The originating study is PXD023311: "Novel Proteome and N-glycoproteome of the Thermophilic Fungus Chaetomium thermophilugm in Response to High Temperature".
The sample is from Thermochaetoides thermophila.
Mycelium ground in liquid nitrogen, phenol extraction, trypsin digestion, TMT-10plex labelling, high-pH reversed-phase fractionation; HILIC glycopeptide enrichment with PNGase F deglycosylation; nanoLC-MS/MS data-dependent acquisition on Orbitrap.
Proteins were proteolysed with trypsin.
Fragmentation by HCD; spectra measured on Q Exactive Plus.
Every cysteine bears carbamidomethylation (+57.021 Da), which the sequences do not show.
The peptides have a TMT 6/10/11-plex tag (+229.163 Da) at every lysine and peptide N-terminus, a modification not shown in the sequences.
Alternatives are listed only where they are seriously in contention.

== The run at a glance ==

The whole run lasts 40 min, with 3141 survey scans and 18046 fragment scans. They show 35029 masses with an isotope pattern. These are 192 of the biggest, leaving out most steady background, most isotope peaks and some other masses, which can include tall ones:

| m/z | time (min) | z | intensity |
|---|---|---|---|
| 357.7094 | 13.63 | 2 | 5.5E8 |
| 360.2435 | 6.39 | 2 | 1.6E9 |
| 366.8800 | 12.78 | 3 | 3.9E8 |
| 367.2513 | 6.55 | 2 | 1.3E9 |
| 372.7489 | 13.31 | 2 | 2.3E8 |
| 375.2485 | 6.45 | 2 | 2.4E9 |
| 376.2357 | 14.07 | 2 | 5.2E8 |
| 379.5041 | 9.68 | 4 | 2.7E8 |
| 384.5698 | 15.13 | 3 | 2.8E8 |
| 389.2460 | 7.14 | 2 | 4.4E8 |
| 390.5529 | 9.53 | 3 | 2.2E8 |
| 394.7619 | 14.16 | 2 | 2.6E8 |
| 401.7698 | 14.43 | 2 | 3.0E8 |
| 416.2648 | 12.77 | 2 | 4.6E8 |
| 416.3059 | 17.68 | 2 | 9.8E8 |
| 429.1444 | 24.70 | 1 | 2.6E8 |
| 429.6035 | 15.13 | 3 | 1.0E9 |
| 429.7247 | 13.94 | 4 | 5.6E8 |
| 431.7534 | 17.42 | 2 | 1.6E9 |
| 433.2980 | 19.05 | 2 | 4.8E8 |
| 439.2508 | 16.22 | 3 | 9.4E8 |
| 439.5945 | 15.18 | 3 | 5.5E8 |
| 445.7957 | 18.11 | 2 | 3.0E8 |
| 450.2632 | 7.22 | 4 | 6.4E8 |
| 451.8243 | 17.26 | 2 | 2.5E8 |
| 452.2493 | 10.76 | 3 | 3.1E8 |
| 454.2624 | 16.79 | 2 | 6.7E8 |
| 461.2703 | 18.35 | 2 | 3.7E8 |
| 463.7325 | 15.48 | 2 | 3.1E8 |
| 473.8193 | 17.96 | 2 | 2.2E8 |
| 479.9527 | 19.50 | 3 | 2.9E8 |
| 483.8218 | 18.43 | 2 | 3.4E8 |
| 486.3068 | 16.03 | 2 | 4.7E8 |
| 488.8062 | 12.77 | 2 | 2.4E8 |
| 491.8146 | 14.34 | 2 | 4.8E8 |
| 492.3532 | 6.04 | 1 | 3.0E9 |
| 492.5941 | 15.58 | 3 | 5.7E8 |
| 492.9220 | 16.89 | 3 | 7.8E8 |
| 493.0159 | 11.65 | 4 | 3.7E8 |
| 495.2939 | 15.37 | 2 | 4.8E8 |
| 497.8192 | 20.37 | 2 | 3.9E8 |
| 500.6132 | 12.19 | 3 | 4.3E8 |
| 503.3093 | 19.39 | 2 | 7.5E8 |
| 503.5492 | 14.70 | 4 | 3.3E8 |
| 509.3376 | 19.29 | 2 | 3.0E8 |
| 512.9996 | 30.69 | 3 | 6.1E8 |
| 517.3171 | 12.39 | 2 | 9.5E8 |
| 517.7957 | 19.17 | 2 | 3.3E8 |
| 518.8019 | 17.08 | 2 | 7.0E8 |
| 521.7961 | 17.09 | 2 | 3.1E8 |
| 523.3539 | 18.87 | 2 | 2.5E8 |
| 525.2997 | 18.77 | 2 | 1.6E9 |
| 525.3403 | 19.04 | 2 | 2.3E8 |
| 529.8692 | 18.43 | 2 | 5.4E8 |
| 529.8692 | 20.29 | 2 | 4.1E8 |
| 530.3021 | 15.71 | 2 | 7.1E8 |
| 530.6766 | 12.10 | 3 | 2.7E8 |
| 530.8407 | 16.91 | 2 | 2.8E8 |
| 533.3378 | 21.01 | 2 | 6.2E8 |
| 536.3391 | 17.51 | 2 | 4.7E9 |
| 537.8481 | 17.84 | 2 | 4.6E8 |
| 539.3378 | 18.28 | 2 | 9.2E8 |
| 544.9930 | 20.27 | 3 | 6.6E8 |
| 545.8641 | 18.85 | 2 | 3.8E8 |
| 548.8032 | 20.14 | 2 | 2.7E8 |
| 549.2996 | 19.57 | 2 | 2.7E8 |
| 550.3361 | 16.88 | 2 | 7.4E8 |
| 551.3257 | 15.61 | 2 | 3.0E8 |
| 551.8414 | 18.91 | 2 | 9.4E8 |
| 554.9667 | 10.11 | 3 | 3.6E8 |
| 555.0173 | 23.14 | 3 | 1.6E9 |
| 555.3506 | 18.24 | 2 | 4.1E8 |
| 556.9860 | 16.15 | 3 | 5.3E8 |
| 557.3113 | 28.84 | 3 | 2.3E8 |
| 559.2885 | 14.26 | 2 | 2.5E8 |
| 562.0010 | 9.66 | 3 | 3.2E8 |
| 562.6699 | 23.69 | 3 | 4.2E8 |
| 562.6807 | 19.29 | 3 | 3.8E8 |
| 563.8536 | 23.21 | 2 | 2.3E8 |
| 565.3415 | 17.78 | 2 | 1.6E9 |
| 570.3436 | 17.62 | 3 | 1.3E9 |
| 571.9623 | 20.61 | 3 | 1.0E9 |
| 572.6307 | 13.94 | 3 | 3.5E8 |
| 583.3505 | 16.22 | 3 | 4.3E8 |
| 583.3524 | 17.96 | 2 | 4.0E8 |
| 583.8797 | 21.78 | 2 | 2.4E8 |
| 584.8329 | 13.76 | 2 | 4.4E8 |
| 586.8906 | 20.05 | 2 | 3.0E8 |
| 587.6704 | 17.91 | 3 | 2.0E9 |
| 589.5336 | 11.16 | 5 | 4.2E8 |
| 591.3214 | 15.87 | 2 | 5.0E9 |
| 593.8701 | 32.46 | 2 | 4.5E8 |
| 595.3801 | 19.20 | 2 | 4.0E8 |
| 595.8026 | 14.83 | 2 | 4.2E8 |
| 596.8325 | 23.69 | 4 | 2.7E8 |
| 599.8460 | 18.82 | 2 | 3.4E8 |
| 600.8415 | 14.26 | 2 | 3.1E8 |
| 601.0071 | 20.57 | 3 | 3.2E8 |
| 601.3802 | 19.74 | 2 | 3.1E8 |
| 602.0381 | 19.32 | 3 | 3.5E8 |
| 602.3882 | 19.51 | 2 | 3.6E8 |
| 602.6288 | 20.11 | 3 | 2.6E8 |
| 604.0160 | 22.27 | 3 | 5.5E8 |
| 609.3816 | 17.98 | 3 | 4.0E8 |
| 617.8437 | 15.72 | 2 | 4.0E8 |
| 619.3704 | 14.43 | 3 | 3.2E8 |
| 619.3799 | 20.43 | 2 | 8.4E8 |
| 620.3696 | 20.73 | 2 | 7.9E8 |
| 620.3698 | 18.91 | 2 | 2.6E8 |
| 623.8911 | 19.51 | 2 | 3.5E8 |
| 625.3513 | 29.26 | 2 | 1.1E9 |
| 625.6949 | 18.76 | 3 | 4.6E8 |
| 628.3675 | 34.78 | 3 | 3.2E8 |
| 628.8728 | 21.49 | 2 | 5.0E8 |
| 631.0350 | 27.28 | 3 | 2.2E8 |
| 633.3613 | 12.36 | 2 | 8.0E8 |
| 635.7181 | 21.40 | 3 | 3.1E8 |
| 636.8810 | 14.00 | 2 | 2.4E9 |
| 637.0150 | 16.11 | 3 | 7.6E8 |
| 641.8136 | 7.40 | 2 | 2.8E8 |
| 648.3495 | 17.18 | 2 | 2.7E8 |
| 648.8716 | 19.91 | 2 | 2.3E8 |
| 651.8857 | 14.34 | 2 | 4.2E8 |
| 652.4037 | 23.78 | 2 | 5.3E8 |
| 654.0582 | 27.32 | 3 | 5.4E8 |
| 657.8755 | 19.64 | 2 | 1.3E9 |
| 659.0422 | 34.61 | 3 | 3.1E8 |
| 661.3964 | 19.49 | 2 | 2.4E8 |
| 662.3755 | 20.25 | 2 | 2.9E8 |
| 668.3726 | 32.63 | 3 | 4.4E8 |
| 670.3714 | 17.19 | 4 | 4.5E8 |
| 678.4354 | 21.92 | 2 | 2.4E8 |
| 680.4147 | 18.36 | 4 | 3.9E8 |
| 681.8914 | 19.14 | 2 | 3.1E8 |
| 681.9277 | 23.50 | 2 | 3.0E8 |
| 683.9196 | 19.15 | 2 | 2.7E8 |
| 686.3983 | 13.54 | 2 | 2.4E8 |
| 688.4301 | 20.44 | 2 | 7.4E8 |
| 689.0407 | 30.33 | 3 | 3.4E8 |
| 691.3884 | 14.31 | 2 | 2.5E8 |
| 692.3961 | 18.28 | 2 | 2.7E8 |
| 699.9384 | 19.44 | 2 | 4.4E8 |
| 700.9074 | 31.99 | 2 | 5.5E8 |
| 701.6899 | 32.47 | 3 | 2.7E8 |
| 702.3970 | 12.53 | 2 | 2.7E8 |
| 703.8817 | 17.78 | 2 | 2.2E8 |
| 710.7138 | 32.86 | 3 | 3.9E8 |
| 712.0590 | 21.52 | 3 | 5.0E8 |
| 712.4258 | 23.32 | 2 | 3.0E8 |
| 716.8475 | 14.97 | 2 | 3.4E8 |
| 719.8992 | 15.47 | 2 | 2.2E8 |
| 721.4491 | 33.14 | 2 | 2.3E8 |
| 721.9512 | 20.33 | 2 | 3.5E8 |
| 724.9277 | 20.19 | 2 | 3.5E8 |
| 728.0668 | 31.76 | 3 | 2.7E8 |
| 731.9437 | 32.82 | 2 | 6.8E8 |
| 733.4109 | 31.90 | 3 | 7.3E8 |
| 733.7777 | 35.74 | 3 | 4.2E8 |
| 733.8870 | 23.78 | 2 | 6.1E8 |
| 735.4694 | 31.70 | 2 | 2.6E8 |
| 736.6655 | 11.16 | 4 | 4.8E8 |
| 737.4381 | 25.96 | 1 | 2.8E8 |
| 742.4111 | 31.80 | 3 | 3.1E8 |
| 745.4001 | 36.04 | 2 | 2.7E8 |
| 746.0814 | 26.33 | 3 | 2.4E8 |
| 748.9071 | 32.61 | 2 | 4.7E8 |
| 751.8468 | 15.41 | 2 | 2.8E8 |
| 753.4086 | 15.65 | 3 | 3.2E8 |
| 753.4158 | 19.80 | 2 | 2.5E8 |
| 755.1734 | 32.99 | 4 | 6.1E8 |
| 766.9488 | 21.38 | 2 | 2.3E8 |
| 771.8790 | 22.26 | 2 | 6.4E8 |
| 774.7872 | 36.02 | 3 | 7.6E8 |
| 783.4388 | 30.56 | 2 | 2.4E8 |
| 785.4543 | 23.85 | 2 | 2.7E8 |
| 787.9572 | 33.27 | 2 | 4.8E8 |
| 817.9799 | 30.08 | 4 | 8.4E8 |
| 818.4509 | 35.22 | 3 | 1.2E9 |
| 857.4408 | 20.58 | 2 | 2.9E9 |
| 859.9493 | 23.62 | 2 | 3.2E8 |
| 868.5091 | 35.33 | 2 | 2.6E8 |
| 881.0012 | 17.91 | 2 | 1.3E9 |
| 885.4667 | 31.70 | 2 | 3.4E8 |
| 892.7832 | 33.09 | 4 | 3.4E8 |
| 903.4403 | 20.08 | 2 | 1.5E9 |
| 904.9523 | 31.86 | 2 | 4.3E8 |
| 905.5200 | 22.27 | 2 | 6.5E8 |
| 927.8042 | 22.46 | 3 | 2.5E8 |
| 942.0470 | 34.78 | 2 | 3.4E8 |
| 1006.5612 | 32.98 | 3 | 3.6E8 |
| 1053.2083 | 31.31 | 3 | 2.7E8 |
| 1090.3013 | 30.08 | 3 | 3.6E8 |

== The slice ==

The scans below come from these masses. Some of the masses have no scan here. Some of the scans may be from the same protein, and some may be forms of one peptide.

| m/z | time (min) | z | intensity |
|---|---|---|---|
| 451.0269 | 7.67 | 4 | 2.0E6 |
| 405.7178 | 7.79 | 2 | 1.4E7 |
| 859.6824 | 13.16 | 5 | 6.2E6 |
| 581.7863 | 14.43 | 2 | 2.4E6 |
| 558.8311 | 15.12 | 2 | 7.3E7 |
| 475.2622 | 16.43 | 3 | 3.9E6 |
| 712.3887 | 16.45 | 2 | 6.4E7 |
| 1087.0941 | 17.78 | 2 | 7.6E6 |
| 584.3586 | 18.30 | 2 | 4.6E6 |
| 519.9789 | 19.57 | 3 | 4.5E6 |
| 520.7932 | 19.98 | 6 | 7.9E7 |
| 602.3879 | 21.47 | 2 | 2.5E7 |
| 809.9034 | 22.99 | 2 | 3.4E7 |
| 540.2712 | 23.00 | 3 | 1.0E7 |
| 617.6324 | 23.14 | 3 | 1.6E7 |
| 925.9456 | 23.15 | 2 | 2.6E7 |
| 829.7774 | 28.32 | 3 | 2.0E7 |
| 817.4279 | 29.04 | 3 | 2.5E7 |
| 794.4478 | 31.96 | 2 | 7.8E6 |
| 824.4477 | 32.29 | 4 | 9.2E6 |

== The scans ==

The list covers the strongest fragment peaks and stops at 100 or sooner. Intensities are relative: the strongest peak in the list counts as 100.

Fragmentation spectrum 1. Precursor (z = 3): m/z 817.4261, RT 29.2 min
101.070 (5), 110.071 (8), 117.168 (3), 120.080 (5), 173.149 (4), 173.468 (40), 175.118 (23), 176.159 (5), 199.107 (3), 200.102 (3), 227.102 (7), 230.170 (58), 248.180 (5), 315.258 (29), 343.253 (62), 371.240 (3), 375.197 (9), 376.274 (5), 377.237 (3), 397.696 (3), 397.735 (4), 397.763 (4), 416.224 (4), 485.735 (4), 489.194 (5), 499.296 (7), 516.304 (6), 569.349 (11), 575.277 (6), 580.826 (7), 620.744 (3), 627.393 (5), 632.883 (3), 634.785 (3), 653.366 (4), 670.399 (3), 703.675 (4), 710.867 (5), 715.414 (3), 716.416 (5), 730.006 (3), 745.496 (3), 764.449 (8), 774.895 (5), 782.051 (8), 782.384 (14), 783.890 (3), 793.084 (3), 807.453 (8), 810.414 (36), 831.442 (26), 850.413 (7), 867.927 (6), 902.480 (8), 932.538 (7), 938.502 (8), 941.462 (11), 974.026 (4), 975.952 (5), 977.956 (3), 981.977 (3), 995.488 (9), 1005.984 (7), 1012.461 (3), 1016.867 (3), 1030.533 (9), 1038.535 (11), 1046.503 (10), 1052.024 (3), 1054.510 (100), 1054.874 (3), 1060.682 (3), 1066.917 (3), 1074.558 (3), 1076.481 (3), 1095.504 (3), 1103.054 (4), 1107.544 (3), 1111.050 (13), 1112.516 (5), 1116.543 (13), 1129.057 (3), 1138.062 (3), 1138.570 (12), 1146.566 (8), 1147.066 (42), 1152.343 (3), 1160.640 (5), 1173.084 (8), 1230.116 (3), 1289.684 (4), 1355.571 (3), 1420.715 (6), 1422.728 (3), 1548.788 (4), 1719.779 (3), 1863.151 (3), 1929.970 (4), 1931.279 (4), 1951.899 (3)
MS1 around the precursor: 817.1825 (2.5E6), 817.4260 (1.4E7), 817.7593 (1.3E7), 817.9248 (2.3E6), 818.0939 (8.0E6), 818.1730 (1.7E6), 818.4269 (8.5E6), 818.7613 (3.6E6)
Candidates, best first:
- LPEFDAQMEEVKAEAER	99%
From: Homoserine dehydrogenase (CTHT_0043810, G0S8X8, Chaetomium thermophilum)
Peak annotations:
101.07 immonium Q
120.08 immonium F
175.12 y1
199.11 int(PE-CO)
200.10 int(AQ)
227.10 int(PE)
230.17 intact tag
315.26 a1
343.25 b1
375.20 y3
489.19 int(PEFD)
516.30 y7 2+
569.35 b3
575.28 y5
580.83 y8 2+
710.87 y10 2+
715.41 int(EEVK)
716.42 b4
774.90 y11 2+
810.41 y12 2+
831.44 b5
867.93 y13 2+
902.48 b6
932.54 y6
938.50 b12 2+
941.46 y14 2+
1005.98 y15 2+
1030.53 b7
1038.54 b14 2+
1054.51 y16 2+
1138.57 b16 2+
1160.64 y8
1289.68 y9
1420.72 y10
1548.79 y11

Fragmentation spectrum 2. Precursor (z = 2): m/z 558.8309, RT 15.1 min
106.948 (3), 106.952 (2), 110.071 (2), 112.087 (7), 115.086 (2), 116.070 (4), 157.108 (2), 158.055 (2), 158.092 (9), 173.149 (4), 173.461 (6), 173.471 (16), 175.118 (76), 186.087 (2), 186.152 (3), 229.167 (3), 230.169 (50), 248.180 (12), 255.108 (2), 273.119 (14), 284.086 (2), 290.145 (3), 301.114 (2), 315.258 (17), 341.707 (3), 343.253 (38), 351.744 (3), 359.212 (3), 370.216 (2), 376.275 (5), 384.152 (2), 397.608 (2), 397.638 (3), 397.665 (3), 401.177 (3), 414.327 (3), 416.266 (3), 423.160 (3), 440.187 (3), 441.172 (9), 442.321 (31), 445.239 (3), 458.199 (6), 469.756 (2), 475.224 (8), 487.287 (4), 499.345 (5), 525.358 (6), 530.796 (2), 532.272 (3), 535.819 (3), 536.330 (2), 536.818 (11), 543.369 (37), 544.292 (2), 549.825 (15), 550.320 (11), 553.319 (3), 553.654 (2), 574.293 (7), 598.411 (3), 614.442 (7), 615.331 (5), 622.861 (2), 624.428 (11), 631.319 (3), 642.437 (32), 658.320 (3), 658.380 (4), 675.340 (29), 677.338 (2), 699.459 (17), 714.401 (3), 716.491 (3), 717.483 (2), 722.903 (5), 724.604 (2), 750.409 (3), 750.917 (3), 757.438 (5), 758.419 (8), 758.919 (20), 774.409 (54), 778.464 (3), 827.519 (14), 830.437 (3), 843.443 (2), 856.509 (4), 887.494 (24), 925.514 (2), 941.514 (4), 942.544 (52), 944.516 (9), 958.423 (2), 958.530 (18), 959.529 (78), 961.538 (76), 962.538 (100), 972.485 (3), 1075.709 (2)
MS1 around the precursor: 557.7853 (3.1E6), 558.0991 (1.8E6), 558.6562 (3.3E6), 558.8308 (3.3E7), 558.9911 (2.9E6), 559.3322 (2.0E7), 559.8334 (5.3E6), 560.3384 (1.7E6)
Candidates, best first:
- LVTVGQDR	99%
From: Putative actin cortical patch component protein (CTHT_0046070, G0S9J1, Chaetomium thermophilum)
Peak annotations:
112.09 immonium R-NH3
157.11 y1-H2O
158.09 y1-NH3
175.12 y1
186.09 int(GQ)
230.17 intact tag
273.12 y2-NH3
290.15 y2
301.11 int(GQD)
315.26 a1
343.25 b1
401.18 y3-NH3
414.33 a2
442.32 b2
458.20 y4-NH3
475.22 y4
525.36 b3-H2O
543.37 b3
549.83 p-H2O 2+
550.32 p-NH3 2+
574.29 y5
614.44 a4
624.43 b4-H2O
642.44 b4
658.32 y6-NH3
675.34 y6
699.46 b5
774.41 y7
827.52 b6
925.51 b7-NH3
942.54 b7

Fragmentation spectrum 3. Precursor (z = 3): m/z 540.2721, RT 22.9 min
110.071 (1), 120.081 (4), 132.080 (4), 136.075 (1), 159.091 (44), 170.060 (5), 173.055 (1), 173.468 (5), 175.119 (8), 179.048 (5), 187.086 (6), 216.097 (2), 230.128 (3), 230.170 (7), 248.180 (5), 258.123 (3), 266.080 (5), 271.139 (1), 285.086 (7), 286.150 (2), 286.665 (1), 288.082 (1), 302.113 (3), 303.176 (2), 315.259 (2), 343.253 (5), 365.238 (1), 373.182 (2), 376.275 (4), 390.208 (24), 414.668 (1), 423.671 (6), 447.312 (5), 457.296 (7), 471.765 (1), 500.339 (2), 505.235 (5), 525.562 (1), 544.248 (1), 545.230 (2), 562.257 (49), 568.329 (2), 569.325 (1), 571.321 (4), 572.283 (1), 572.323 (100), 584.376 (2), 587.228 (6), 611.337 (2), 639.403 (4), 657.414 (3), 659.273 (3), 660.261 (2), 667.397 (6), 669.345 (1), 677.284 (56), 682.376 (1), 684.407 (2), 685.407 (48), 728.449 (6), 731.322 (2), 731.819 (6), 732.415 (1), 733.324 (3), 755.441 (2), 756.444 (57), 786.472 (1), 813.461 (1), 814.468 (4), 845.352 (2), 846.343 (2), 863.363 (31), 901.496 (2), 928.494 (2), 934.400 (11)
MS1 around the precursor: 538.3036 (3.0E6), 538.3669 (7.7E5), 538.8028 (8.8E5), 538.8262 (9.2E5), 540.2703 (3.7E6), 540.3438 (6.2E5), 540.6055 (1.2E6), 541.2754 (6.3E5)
Candidates, best first:
- INDLAWDGDSQR	99%
From: Putative actin cortical patch component protein (CTHT_0046070, G0S9J1, Chaetomium thermophilum)
Peak annotations:
159.09 immonium W
173.06 int(DG)
175.12 y1
216.10 int(SQ)
230.13 int(AW-CO)
230.17 intact tag
258.12 int(AW)
286.15 y2-NH3
288.08 int(DGD)
302.11 int(WD)
303.18 y2
315.26 a1
343.25 b1
373.18 y3-NH3
390.21 y3
423.67 y7-NH3 2+
457.30 b2
505.24 y4
544.25 y5-H2O
545.23 y5-NH3
562.26 y5
572.32 b3
657.41 a4
659.27 y6-H2O
660.26 y6-NH3
667.40 b4-H2O
677.28 y6
685.41 b4
728.45 a5
756.44 b5
845.35 y7-H2O
846.34 y7-NH3
863.36 y7
934.40 y8

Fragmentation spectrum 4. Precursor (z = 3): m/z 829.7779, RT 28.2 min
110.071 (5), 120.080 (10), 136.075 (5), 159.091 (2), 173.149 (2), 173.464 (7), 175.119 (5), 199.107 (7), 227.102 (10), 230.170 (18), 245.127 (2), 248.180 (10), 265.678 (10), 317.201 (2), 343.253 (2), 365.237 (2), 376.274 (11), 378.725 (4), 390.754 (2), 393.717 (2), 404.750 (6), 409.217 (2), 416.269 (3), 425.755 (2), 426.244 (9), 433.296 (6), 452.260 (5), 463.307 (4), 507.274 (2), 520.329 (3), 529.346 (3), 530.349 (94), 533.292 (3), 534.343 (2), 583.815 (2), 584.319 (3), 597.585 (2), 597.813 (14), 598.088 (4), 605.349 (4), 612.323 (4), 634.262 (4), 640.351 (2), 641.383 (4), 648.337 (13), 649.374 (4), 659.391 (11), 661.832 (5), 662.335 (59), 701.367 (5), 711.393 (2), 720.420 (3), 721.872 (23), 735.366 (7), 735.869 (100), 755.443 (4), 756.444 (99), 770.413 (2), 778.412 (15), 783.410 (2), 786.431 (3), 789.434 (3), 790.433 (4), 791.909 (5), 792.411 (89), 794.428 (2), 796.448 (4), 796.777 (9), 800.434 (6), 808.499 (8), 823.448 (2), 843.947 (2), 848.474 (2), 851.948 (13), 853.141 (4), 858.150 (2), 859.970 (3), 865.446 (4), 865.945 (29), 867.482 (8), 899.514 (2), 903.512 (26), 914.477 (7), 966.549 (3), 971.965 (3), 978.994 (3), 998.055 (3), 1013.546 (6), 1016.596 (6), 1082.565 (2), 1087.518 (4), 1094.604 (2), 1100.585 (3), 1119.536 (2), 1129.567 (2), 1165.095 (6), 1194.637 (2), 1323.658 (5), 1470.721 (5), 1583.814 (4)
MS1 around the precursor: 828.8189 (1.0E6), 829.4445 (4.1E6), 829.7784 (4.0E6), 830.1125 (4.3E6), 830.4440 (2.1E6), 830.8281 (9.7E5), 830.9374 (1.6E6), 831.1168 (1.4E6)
Candidates, best first:
- IGGDEVNVSYQQVGVVWPPGR selected as M+2	90%
From: Putative actin cortical patch component protein (CTHT_0046070, G0S9J1, Chaetomium thermophilum)
Peak annotations:
136.08 immonium Y
159.09 immonium W
175.12 y1
230.17 intact tag
343.25 b1
409.22 y4-NH3
426.24 y4
612.32 y5
701.37 b5
711.39 y6
800.43 b6
867.48 y8
914.48 b7
966.55 y9
1013.55 b8
1082.57 b9-H2O
1094.60 y10
1100.59 b9

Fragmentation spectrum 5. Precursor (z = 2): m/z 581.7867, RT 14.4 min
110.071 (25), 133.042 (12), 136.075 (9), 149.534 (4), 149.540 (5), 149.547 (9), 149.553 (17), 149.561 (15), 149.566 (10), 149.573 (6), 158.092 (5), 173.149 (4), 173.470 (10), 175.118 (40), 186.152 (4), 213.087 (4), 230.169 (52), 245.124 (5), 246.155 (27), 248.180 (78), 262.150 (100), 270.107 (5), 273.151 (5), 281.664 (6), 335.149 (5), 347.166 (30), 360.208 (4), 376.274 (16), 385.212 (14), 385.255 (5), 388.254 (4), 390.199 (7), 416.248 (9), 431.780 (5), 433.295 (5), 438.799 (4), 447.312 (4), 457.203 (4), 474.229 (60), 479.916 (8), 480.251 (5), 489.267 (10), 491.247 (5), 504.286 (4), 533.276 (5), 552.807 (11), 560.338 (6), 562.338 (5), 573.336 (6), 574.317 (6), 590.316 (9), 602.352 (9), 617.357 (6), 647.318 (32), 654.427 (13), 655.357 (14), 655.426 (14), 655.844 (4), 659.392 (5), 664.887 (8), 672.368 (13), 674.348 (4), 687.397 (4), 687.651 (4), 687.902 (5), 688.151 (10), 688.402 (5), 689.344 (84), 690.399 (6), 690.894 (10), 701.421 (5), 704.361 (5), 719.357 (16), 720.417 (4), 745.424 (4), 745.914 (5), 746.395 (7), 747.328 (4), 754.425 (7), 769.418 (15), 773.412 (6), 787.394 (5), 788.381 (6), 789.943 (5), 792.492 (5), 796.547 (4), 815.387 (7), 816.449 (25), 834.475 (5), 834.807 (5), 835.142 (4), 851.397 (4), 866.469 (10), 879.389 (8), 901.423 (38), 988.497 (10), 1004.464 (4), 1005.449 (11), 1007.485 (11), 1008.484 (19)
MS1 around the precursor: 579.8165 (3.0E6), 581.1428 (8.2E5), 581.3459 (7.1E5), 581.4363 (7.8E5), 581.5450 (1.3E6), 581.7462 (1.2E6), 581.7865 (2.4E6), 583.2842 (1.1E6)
Candidates, best first:
- WGTDPDSR	95%
From: J domain-containing protein (CTHT_0001630, G0RZ42, Chaetomium thermophilum)
Peak annotations:
158.09 y1-NH3
175.12 y1
230.17 intact tag
245.12 y2-NH3
262.15 y2
388.25 a1
416.25 b1
457.20 y4-NH3
474.23 y4
574.32 b3
689.34 b4
747.33 y7
901.42 b6

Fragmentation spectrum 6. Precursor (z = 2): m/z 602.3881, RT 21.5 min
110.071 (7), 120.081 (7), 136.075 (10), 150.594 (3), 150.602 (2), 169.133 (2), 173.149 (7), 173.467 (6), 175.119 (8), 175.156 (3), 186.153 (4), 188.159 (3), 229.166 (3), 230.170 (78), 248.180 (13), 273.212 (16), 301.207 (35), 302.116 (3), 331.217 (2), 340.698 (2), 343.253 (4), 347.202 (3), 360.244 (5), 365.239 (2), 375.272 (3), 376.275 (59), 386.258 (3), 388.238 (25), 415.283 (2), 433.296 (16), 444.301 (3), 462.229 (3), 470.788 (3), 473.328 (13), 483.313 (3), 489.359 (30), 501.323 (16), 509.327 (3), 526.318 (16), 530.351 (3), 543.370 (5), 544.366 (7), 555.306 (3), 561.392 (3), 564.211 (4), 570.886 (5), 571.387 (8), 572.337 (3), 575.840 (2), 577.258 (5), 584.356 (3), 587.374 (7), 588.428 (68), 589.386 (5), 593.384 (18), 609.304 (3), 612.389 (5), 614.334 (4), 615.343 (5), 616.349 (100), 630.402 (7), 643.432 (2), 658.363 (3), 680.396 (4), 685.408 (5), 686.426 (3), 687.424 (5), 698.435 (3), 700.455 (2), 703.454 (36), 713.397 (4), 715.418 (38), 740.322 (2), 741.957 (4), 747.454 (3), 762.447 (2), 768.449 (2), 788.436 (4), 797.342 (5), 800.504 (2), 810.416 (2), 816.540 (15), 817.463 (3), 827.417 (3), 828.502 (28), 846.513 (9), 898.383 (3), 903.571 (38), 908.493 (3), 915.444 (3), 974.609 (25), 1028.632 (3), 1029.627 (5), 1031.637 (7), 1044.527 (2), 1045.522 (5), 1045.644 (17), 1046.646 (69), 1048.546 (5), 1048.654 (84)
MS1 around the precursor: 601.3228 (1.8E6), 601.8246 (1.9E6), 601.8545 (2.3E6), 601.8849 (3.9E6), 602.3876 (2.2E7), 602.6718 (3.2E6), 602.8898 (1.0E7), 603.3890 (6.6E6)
Candidates, best first:
- ASIDVLK	99%
From: Eukaryotic translation initiation factor 5B (CTHT_0029840, G0S8G9, Chaetomium thermophilum)
Peak annotations:
230.17 intact tag
273.21 a1
301.21 b1
360.24 a2
376.28 y1
388.24 b2
473.33 a3
483.31 b3-H2O
489.36 y2
501.32 b3
588.43 y3
593.38 p-H2O 2+
616.35 b4
686.43 y4-NH3
687.42 a5
703.45 y4
715.42 b5
800.50 a6
816.54 y5
828.50 b6
903.57 y6

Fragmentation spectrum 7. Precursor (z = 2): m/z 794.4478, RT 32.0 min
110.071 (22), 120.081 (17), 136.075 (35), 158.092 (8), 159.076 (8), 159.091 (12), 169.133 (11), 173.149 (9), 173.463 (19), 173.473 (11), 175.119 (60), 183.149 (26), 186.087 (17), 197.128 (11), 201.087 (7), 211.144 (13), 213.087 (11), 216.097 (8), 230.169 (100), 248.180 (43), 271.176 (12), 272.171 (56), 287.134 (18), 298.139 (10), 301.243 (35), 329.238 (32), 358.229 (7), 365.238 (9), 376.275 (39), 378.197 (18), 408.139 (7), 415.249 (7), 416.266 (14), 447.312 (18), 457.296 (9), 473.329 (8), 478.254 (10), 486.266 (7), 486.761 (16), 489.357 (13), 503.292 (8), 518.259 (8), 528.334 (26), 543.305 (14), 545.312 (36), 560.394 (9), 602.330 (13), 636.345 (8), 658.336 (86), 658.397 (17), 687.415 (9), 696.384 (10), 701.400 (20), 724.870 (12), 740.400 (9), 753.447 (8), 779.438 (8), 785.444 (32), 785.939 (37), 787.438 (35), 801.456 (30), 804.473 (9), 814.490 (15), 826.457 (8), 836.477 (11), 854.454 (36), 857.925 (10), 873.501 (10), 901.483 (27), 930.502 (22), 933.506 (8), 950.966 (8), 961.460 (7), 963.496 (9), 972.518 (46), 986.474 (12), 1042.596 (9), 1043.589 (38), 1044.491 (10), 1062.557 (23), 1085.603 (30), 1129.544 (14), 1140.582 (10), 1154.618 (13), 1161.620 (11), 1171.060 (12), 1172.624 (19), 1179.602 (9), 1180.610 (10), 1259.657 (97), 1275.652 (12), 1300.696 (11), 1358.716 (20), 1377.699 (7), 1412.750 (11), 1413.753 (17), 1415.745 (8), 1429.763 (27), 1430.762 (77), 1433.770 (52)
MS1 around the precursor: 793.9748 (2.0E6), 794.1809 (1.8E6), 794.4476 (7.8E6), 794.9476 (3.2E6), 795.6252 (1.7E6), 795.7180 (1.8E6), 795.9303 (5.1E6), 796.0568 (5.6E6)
Candidates, best first:
- VSELENALSQIR	99%
From: Uncharacterized protein (CTHT_0006670, G0RYH1, Chaetomium thermophilum)
Peak annotations:
158.09 y1-NH3
175.12 y1
230.17 intact tag
271.18 y2-NH3
301.24 a1
329.24 b1
416.27 b2
486.27 y4-NH3
503.29 y4
545.31 b3
658.40 b4
687.42 y6
785.44 p-H2O 2+
785.94 p-NH3 2+
787.44 b5
801.46 y7
901.48 b6
930.50 y8
972.52 b7
1043.59 y9
1085.60 b8
1154.62 b9-H2O
1172.62 b9
1259.66 y11
1300.70 b10
Looks chimeric with: ETAAVLVEPIQGEAGVVVPDEDYLAK/4 at m/z 793.43, with y1 376.28, y2 447.31, y3 560.39, b4 602.33, b5 701.40, b6 814.49, b8 1042.60, y8 1179.60

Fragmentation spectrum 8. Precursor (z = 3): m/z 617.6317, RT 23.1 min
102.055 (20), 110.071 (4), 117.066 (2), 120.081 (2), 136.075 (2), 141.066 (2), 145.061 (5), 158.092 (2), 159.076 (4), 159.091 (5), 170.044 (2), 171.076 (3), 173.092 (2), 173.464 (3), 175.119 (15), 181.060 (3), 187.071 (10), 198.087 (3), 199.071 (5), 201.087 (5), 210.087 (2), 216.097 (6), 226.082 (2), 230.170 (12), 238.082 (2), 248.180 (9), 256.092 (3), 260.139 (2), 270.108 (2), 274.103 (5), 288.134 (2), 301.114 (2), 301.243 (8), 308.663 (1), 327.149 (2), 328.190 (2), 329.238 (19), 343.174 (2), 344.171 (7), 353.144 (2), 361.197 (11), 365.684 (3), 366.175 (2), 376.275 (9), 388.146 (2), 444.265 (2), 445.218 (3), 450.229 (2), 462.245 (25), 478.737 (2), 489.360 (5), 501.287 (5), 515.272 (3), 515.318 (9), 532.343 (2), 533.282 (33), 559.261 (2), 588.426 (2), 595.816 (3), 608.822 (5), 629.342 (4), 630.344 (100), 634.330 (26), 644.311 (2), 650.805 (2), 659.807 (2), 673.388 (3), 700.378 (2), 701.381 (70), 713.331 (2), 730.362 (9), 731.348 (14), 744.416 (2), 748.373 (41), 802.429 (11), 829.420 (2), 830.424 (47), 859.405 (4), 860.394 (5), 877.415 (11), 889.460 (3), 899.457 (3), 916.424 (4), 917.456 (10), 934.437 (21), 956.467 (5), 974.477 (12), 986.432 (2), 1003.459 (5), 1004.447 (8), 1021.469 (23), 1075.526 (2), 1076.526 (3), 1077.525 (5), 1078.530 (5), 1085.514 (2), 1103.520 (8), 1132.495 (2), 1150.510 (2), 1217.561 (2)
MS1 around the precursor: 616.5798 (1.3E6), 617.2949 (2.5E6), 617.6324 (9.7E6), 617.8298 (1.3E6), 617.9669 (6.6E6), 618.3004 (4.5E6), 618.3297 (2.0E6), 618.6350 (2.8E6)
Candidates, best first:
- VWDAESGENTATWR	99%
From: Putative actin cortical patch component protein (CTHT_0046070, G0S9J1, Chaetomium thermophilum)
Peak annotations:
102.06 immonium E
117.07 int(SG-CO)
145.06 int(SG)
158.09 y1-NH3
159.08 int(DA-CO)
159.09 immonium W
173.09 int(TA)
175.12 y1
187.07 int(DA)
198.09 int(NT-H2O)
201.09 int(AE)
216.10 int(NT)
230.17 intact tag
256.09 int(ESG-H2O)
260.14 int(TW-CO)
274.10 int(ESG)
288.13 int(TW)
301.11 int(GEN)
301.24 a1
308.66 y5-H2O 2+
329.24 b1
344.17 y2-NH3
361.20 y2
365.68 y6-H2O 2+
366.18 y6-NH3 2+
388.15 int(SGEN)
445.22 y3-NH3
462.25 y3
515.27 y4-H2O
515.32 b2
533.28 y4
630.34 b3
634.33 y5
673.39 a4
701.38 b4
730.36 y6-H2O
731.35 y6-NH3
748.37 y6
802.43 a5
830.42 b5
859.41 y7-H2O
860.39 y7-NH3
877.42 y7
889.46 a6
916.42 y8-H2O
917.46 b6
934.44 y8
956.47 b7-H2O
974.48 b7
1003.46 y9-H2O
1004.45 y9-NH3
1021.47 y9
1075.53 a8
1076.53 a8 iso1
1085.51 b8-H2O
1103.52 b8
1132.50 y10-H2O
1150.51 y10
1217.56 b9

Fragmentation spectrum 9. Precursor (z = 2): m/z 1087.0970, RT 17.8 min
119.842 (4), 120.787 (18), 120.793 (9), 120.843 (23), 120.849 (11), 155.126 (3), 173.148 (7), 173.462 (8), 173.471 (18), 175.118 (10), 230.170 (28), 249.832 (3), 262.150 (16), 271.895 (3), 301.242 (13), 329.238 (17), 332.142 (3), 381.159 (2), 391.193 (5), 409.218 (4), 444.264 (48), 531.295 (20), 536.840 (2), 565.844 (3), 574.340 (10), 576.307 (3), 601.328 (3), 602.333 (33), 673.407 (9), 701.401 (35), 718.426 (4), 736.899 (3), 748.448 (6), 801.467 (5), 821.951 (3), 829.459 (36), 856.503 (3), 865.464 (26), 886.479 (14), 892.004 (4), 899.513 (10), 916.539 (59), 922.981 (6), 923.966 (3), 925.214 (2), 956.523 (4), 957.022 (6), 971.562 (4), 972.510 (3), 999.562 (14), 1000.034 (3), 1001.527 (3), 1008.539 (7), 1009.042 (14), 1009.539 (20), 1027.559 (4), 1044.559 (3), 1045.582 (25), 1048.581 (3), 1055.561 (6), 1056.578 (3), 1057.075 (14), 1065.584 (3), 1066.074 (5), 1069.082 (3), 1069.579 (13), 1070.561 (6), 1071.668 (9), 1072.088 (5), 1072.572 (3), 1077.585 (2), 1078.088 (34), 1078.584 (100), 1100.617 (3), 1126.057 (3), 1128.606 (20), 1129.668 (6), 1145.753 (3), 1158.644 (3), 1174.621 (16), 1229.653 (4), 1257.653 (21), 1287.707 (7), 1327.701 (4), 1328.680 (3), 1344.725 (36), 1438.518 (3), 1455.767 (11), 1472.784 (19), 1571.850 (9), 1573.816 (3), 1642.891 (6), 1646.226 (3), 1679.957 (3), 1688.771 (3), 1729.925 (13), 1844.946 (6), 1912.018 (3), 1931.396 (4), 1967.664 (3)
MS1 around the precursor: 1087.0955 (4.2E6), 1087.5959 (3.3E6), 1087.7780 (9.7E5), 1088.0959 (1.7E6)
Candidates, best first:
- VDEQKALEEAAERAR	40%
From: Eukaryotic translation initiation factor 5B (CTHT_0029840, G0S8G9, Chaetomium thermophilum), if the peptide is right
Peak annotations:
175.12 y1
230.17 intact tag
301.24 a1
329.24 b1
444.26 b2
531.30 y4
602.33 y5
821.95 b11 2+
865.46 y13 2+
886.48 b12 2+
922.98 y14 2+
1000.03 b14 2+
1044.56 y9
1078.09 p-H2O 2+
1078.58 p-NH3 2+
1129.67 b6
1571.85 b10
1642.89 b11
1729.93 y13
1844.95 y14

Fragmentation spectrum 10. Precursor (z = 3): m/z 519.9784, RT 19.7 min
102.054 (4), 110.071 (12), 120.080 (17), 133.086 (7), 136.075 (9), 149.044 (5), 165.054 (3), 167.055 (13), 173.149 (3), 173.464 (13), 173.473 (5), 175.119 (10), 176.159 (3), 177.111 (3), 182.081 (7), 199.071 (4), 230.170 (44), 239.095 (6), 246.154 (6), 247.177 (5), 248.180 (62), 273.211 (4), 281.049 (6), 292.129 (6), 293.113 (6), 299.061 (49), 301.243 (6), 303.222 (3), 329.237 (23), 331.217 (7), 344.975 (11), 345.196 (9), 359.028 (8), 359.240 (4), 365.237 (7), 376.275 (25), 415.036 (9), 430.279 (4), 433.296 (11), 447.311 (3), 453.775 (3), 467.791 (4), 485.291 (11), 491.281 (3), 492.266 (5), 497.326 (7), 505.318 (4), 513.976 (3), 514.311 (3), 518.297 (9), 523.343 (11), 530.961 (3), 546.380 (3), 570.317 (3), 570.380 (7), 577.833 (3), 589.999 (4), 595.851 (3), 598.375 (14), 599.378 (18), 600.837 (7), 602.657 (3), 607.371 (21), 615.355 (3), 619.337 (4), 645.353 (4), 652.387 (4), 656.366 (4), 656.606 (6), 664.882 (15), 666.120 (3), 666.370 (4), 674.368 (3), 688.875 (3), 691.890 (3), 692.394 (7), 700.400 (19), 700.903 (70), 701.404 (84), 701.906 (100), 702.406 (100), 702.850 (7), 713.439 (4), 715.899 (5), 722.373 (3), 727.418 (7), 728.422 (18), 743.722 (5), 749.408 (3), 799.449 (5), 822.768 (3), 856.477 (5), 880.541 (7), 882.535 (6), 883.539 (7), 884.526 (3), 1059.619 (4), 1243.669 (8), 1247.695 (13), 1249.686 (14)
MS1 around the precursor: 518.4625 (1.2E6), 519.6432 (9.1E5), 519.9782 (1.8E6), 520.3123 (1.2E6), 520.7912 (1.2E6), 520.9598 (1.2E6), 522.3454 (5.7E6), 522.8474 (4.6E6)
Candidates, best first:
- DGKFEFK	70%
From: Eukaryotic translation initiation factor 5B (CTHT_0029840, G0S8G9, Chaetomium thermophilum), if the peptide is right
Peak annotations:
102.05 immonium E
120.08 immonium F
230.17 intact tag
345.20 b1
376.28 y1
453.78 b4 2+
513.98 p-H2O 3+
514.31 p-H2O 3+ iso1
518.30 b5 2+
523.34 y2
607.37 y6 2+
652.39 y3
799.45 y4

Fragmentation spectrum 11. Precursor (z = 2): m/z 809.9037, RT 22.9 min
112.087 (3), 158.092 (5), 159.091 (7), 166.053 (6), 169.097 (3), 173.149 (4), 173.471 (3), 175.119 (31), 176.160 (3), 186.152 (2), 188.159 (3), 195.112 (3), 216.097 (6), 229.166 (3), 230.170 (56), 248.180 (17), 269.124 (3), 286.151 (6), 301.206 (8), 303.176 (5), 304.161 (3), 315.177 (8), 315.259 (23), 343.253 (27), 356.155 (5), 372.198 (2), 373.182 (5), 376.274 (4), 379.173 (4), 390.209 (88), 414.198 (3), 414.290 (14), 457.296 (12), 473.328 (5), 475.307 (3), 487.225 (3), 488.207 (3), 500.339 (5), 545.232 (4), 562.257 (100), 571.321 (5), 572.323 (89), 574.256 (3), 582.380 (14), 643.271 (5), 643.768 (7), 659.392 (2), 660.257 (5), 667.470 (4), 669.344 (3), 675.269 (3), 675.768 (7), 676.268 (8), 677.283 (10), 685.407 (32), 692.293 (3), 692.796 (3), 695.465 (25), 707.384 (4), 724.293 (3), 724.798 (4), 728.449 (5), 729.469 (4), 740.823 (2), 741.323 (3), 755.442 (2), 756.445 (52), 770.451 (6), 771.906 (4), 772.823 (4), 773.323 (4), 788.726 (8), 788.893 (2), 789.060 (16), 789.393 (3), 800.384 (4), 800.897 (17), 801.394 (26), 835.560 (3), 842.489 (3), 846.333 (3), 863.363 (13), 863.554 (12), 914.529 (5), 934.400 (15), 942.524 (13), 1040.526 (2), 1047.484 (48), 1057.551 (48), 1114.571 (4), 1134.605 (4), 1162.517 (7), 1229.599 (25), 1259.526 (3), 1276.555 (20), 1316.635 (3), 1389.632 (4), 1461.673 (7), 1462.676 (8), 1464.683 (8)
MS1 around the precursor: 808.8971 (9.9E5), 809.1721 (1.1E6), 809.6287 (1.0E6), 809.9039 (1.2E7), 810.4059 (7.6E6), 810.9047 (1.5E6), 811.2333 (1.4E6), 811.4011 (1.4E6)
The same neutral mass as scan 3, at another charge and at about the same time. The peaks in common include scan 3's b5, y1, y2, y3, y5, y6, y7 and y8.
Candidates, best first:
- INDLAWDGDSQR	99%
From: Putative actin cortical patch component protein (CTHT_0046070, G0S9J1, Chaetomium thermophilum)
Peak annotations:
112.09 immonium R-NH3
158.09 y1-NH3
159.09 immonium W
175.12 y1
216.10 int(SQ)
230.17 intact tag
286.15 y2-NH3
303.18 y2
315.26 a1
343.25 b1
372.20 y3-H2O
373.18 y3-NH3
390.21 y3
414.20 int(NDLA)
457.30 b2
487.23 y4-H2O
488.21 y4-NH3
545.23 y5-NH3
562.26 y5
572.32 b3
660.26 y6-NH3
677.28 y6
685.41 b4
728.45 a5
756.45 b5
800.90 p-H2O 2+
801.39 p-NH3 2+
846.33 y7-NH3
863.36 y7
914.53 a6
934.40 y8
942.52 b6
1040.53 b7-NH3
1047.48 y9
1057.55 b7
1114.57 b8
1162.52 y10
1229.60 b9
1259.53 y11-NH3
1276.56 y11
1316.64 b10

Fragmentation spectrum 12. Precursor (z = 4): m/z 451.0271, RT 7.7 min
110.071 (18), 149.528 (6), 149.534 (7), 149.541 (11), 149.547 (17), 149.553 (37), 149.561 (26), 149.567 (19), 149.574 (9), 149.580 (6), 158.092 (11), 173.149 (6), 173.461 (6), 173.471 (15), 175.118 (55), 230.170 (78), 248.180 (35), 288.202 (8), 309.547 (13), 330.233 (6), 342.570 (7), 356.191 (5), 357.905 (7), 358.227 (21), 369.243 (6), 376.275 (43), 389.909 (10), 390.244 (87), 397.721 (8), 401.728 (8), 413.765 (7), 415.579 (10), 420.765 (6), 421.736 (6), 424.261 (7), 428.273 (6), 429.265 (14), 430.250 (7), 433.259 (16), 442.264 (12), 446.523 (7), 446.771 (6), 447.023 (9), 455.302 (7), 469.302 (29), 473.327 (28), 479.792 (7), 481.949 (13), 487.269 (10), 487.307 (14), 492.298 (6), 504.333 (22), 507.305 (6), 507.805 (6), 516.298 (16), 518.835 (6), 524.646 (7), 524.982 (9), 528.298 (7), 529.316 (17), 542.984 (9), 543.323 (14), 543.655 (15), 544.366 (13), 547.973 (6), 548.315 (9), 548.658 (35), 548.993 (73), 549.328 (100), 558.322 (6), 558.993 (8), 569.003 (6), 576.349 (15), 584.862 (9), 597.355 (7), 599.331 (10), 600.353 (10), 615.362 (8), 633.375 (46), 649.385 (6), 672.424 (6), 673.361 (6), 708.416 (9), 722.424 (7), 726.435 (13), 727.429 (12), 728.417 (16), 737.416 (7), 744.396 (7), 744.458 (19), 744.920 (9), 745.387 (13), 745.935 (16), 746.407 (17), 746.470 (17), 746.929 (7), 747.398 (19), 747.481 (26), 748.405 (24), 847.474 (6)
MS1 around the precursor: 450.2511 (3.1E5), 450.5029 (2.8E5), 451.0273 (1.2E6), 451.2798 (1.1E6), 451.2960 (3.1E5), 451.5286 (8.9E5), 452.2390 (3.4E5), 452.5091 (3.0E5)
Candidates, best first:
- RPNKVDEQK	90%
From: Eukaryotic translation initiation factor 5B (CTHT_0029840, G0S8G9, Chaetomium thermophilum)
Peak annotations:
230.17 intact tag
376.28 y1
390.24 b6 3+
433.26 b7 3+
446.52 p-H2O 4+
446.77 p-NH3 4+
447.02 p-NH3 4+ iso1
469.30 b4-NH3 2+
487.31 y2-NH3
504.33 y2
518.84 b5-NH3 2+
576.35 b6-NH3 2+
584.86 b6 2+
615.36 y3-H2O
633.38 y3
649.39 b7 2+
708.42 y8 2+
748.41 y4
847.47 y5

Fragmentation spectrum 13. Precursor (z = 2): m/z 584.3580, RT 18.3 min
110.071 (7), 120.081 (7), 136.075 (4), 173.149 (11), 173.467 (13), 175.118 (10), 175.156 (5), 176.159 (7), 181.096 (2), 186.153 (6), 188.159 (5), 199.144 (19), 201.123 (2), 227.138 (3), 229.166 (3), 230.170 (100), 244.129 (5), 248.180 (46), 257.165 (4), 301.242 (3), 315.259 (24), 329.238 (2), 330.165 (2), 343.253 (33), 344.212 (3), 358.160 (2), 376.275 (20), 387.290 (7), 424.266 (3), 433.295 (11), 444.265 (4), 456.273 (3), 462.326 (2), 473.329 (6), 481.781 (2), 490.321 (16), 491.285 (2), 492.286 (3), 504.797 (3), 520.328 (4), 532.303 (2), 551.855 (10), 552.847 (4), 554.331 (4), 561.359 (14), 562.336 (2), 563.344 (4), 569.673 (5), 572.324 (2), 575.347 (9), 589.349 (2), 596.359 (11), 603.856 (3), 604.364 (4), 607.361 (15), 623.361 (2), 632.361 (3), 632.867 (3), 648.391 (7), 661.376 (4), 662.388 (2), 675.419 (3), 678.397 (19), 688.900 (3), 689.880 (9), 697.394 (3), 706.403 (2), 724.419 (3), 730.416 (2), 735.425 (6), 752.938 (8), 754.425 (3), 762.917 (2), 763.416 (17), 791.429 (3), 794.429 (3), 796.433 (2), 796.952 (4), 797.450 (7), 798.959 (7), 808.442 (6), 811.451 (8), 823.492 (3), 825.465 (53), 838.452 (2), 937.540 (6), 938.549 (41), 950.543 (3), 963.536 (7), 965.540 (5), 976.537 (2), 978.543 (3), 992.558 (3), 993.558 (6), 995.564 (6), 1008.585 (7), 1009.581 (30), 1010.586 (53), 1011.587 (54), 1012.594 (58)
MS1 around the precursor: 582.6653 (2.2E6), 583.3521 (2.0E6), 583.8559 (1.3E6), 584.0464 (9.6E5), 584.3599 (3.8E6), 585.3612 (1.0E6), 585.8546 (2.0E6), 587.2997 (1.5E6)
Candidates, best first:
- IAYASGK	95%
From: Putative actin cortical patch component protein (CTHT_0046070, G0S9J1, Chaetomium thermophilum)
Peak annotations:
136.08 immonium Y
230.17 intact tag
315.26 a1
343.25 b1
376.28 y1
433.30 y2
520.33 y3
648.39 b4
735.43 b5
754.43 y5
808.44 y6-NH3
825.47 y6

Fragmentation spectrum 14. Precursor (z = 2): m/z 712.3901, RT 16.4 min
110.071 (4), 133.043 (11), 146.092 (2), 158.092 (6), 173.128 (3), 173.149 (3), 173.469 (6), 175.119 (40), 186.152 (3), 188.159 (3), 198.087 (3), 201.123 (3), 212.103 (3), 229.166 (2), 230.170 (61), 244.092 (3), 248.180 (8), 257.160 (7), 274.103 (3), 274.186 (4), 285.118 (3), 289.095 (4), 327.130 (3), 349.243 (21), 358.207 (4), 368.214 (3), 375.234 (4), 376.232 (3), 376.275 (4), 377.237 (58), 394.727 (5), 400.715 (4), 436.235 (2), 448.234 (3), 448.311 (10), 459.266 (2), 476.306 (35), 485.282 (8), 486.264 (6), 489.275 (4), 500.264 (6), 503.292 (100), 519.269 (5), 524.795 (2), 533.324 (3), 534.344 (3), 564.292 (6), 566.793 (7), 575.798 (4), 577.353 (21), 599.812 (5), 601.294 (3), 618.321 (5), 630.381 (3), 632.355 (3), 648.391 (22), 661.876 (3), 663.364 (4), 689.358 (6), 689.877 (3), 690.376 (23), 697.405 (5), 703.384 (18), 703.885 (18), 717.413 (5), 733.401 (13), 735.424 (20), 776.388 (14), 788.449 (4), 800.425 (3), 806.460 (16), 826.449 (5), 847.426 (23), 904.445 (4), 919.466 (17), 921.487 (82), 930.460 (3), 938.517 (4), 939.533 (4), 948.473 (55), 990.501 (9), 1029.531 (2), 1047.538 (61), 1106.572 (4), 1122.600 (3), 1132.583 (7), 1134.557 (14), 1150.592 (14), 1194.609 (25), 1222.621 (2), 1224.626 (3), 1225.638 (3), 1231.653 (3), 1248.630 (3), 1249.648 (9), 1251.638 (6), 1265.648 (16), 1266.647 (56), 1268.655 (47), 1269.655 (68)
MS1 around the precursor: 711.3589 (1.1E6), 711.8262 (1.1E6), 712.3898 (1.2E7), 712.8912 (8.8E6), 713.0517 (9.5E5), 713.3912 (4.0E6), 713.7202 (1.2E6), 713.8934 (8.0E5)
Candidates, best first:
- FVTASADQTVR	99%
From: Putative actin cortical patch component protein (CTHT_0046070, G0S9J1, Chaetomium thermophilum)
Peak annotations:
158.09 y1-NH3
173.13 int(VT-CO)
175.12 y1
201.12 int(VT)
230.17 intact tag
244.09 int(DQ)
257.16 y2-NH3
274.10 int(SAD)
274.19 y2
349.24 a1
358.21 y3-NH3
375.23 y3
377.24 b1
448.31 a2
476.31 b2
485.28 y4-H2O
486.26 y4-NH3
503.29 y4
577.35 b3
601.29 y5-NH3
618.32 y5
630.38 b4-H2O
648.39 b4
689.36 y6
703.38 p-H2O 2+
703.89 p-H2O 2+ iso1
717.41 b5-H2O
735.42 b5
776.39 y7
788.45 b6-H2O
806.46 b6
847.43 y8
921.49 b7
930.46 y9-H2O
948.47 y9
1029.53 y10-H2O
1047.54 y10
1122.60 a9
1132.58 b9-H2O
1150.59 b9
1231.65 b10-H2O

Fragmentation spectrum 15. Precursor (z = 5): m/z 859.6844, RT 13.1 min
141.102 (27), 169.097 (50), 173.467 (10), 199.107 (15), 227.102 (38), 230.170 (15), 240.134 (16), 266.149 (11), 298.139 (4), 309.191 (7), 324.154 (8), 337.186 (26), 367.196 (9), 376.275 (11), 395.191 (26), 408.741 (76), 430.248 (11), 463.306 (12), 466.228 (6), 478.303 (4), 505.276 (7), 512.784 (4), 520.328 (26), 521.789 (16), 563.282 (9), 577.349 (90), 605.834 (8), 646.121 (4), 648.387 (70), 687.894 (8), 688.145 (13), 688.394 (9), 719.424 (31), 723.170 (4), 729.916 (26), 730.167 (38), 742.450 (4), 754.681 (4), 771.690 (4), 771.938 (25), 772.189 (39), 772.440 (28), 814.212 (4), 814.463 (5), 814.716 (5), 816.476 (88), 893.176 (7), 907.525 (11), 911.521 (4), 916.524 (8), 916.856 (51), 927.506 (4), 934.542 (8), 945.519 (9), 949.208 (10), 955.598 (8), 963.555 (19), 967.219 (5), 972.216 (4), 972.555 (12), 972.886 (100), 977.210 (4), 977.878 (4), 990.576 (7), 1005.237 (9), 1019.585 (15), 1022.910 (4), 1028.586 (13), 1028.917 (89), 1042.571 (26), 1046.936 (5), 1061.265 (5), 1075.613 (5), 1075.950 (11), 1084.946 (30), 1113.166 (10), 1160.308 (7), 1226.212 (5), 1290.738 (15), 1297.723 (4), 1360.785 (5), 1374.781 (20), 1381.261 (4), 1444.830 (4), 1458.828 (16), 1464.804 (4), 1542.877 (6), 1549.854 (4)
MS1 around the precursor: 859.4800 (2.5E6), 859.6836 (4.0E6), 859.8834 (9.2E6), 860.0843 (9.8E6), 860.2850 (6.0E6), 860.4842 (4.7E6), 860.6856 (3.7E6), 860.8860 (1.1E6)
Candidates, best first:
- AEPAKPAEEEKKPEEPAPAPAPAPEPAAGGSK	99%
From: Eukaryotic translation initiation factor 5B (CTHT_0029840, G0S8G9, Chaetomium thermophilum)
Peak annotations:
141.10 int(PA-CO)
169.10 int(PA)
199.11 int(EP-CO)
227.10 int(EP)
230.17 intact tag
240.13 int(APA)
266.15 int(PAP)
298.14 int(EPA)
324.15 int(PEP)
337.19 int(PAPA)
376.28 y1
395.19 int(EPAP)
408.74 y7 2+
430.25 b2
463.31 y2
466.23 int(PEPAA)
478.30 b5 2+
505.28 int(PAPAPA)
512.78 y9-H2O 2+
520.33 y3
521.79 y9 2+
563.28 int(PAPAPE)
577.35 y4
605.83 y11 2+
648.39 y5
719.42 y6
742.45 b12 3+
816.48 y7
893.18 b16 3+
916.86 b17 3+
927.51 y8-H2O
934.54 b11 2+
945.52 y8
949.21 b18 3+
955.60 b5
972.89 b19 3+
1005.24 b20 3+
1028.92 b21 3+
1042.57 y9
1061.27 b22 3+
1084.95 b23 3+
1113.17 b12 2+
1160.31 b25 3+
1226.21 b14 2+
1290.74 b15 2+
1374.78 b17 2+
1458.83 b19 2+
1542.88 b21 2+

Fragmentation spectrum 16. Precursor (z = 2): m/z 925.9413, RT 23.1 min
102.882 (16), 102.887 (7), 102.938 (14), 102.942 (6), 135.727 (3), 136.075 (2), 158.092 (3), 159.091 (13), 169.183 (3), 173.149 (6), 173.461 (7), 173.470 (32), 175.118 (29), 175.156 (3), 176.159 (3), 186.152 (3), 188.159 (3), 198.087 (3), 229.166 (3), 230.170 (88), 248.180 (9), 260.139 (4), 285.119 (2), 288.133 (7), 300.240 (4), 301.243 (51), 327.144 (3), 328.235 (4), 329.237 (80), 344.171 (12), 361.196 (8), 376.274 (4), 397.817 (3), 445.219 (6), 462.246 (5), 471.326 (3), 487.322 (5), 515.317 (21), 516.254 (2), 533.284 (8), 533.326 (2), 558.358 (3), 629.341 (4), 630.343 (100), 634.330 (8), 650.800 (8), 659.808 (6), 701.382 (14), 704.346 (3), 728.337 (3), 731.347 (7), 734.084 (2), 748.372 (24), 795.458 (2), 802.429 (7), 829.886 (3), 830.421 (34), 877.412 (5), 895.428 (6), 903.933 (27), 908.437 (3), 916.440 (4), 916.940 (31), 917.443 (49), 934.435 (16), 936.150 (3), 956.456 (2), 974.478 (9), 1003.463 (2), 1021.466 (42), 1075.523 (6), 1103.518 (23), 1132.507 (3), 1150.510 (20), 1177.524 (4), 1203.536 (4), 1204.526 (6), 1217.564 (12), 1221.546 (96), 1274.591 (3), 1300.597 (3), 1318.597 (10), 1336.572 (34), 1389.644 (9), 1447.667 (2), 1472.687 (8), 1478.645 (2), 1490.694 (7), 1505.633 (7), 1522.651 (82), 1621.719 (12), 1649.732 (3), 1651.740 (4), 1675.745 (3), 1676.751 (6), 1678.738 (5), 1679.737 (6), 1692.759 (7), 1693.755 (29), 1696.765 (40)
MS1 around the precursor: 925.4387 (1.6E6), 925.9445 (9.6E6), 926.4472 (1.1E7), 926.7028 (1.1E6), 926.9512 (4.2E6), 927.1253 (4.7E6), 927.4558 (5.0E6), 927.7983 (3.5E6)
Same neutral mass as scan 8, in a different charge state and at about the same time. Recurring here: scan 8's y3, y4, y5, y6, y7, y8, y9 and y10.
Candidates, best first:
- VWDAESGENTATWR	99%
From: Putative actin cortical patch component protein (CTHT_0046070, G0S9J1, Chaetomium thermophilum)
Peak annotations:
158.09 y1-NH3
159.09 immonium W
175.12 y1
230.17 intact tag
260.14 int(TW-CO)
288.13 int(TW)
301.24 a1
329.24 b1
344.17 y2-NH3
361.20 y2
445.22 y3-NH3
462.25 y3
487.32 a2
515.32 b2
516.25 y4-NH3
533.28 y4
630.34 b3
634.33 y5
701.38 b4
731.35 y6-NH3
748.37 y6
802.43 a5
830.42 b5
877.41 y7
916.94 p-H2O 2+
917.44 p-H2O 2+ iso1
934.44 y8
974.48 b7
1003.46 y9-H2O
1021.47 y9
1075.52 a8
1103.52 b8
1132.51 y10-H2O
1150.51 y10
1203.54 y11-H2O
1204.53 y11-NH3
1217.56 b9
1221.55 y11
1300.60 b10-H2O
1318.60 b10
1336.57 y12
1389.64 b11
1472.69 b12-H2O
1490.69 b12
1505.63 y13-NH3
1522.65 y13

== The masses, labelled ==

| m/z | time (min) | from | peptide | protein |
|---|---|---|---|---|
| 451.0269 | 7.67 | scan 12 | RPNKVDEQK | CTHT_0029840 |
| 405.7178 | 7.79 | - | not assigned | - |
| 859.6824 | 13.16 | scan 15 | AEPAKPAEEEKKPEEPAPAPAPAPEPAAGGSK | CTHT_0029840 |
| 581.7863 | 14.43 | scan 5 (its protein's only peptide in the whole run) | WGTDPDSR | J domain-containing protein (G0RZ42) (rests on one peptide) |
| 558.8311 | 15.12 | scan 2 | LVTVGQDR | Putative actin cortical patch component protein (G0S9J1) |
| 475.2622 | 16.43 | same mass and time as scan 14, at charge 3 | FVTASADQTVR | Putative actin cortical patch component protein (G0S9J1) |
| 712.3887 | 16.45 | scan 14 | FVTASADQTVR | Putative actin cortical patch component protein (G0S9J1) |
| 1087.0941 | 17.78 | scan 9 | VDEQKALEEAAERAR (only a guess) | CTHT_0029840, if the peptide is right |
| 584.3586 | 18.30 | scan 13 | IAYASGK | Putative actin cortical patch component protein (G0S9J1) |
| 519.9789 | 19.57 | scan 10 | DGKFEFK (uncertain) | CTHT_0029840, if the peptide is right |
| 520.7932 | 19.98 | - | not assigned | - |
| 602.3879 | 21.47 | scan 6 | ASIDVLK | CTHT_0029840 |
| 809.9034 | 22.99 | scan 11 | INDLAWDGDSQR | Putative actin cortical patch component protein (G0S9J1) |
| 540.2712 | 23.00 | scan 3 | INDLAWDGDSQR | Putative actin cortical patch component protein (G0S9J1) |
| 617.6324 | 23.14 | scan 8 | VWDAESGENTATWR | Putative actin cortical patch component protein (G0S9J1) |
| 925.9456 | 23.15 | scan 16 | VWDAESGENTATWR | Putative actin cortical patch component protein (G0S9J1) |
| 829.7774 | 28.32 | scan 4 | IGGDEVNVSYQQVGVVWPPGR selected as M+2 | Putative actin cortical patch component protein (G0S9J1) |
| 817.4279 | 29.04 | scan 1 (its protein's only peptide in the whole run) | LPEFDAQMEEVKAEAER | Homoserine dehydrogenase (G0S8X8) (rests on one peptide) |
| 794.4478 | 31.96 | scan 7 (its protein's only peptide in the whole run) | VSELENALSQIR | Uncharacterized protein (G0RYH1) (rests on one peptide) |
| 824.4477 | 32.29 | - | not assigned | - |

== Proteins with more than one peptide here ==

- Scans 2, 3, 4, 8, 11, 13, 14 and 16: 6 peptides of Putative actin cortical patch component protein (CTHT_0046070, G0S9J1, Chaetomium thermophilum). These scans cover residues 32-38, 104-115, 204-211 and 248-293 of its 613 residues.
- Scans 6, 12 and 15: 3 peptides of Eukaryotic translation initiation factor 5B (CTHT_0029840, G0S8G9, Chaetomium thermophilum). These scans cover residues 177-208, 337-345 and 1085-1091 of its 1116 residues. Scans 9 and 10 may belong here too.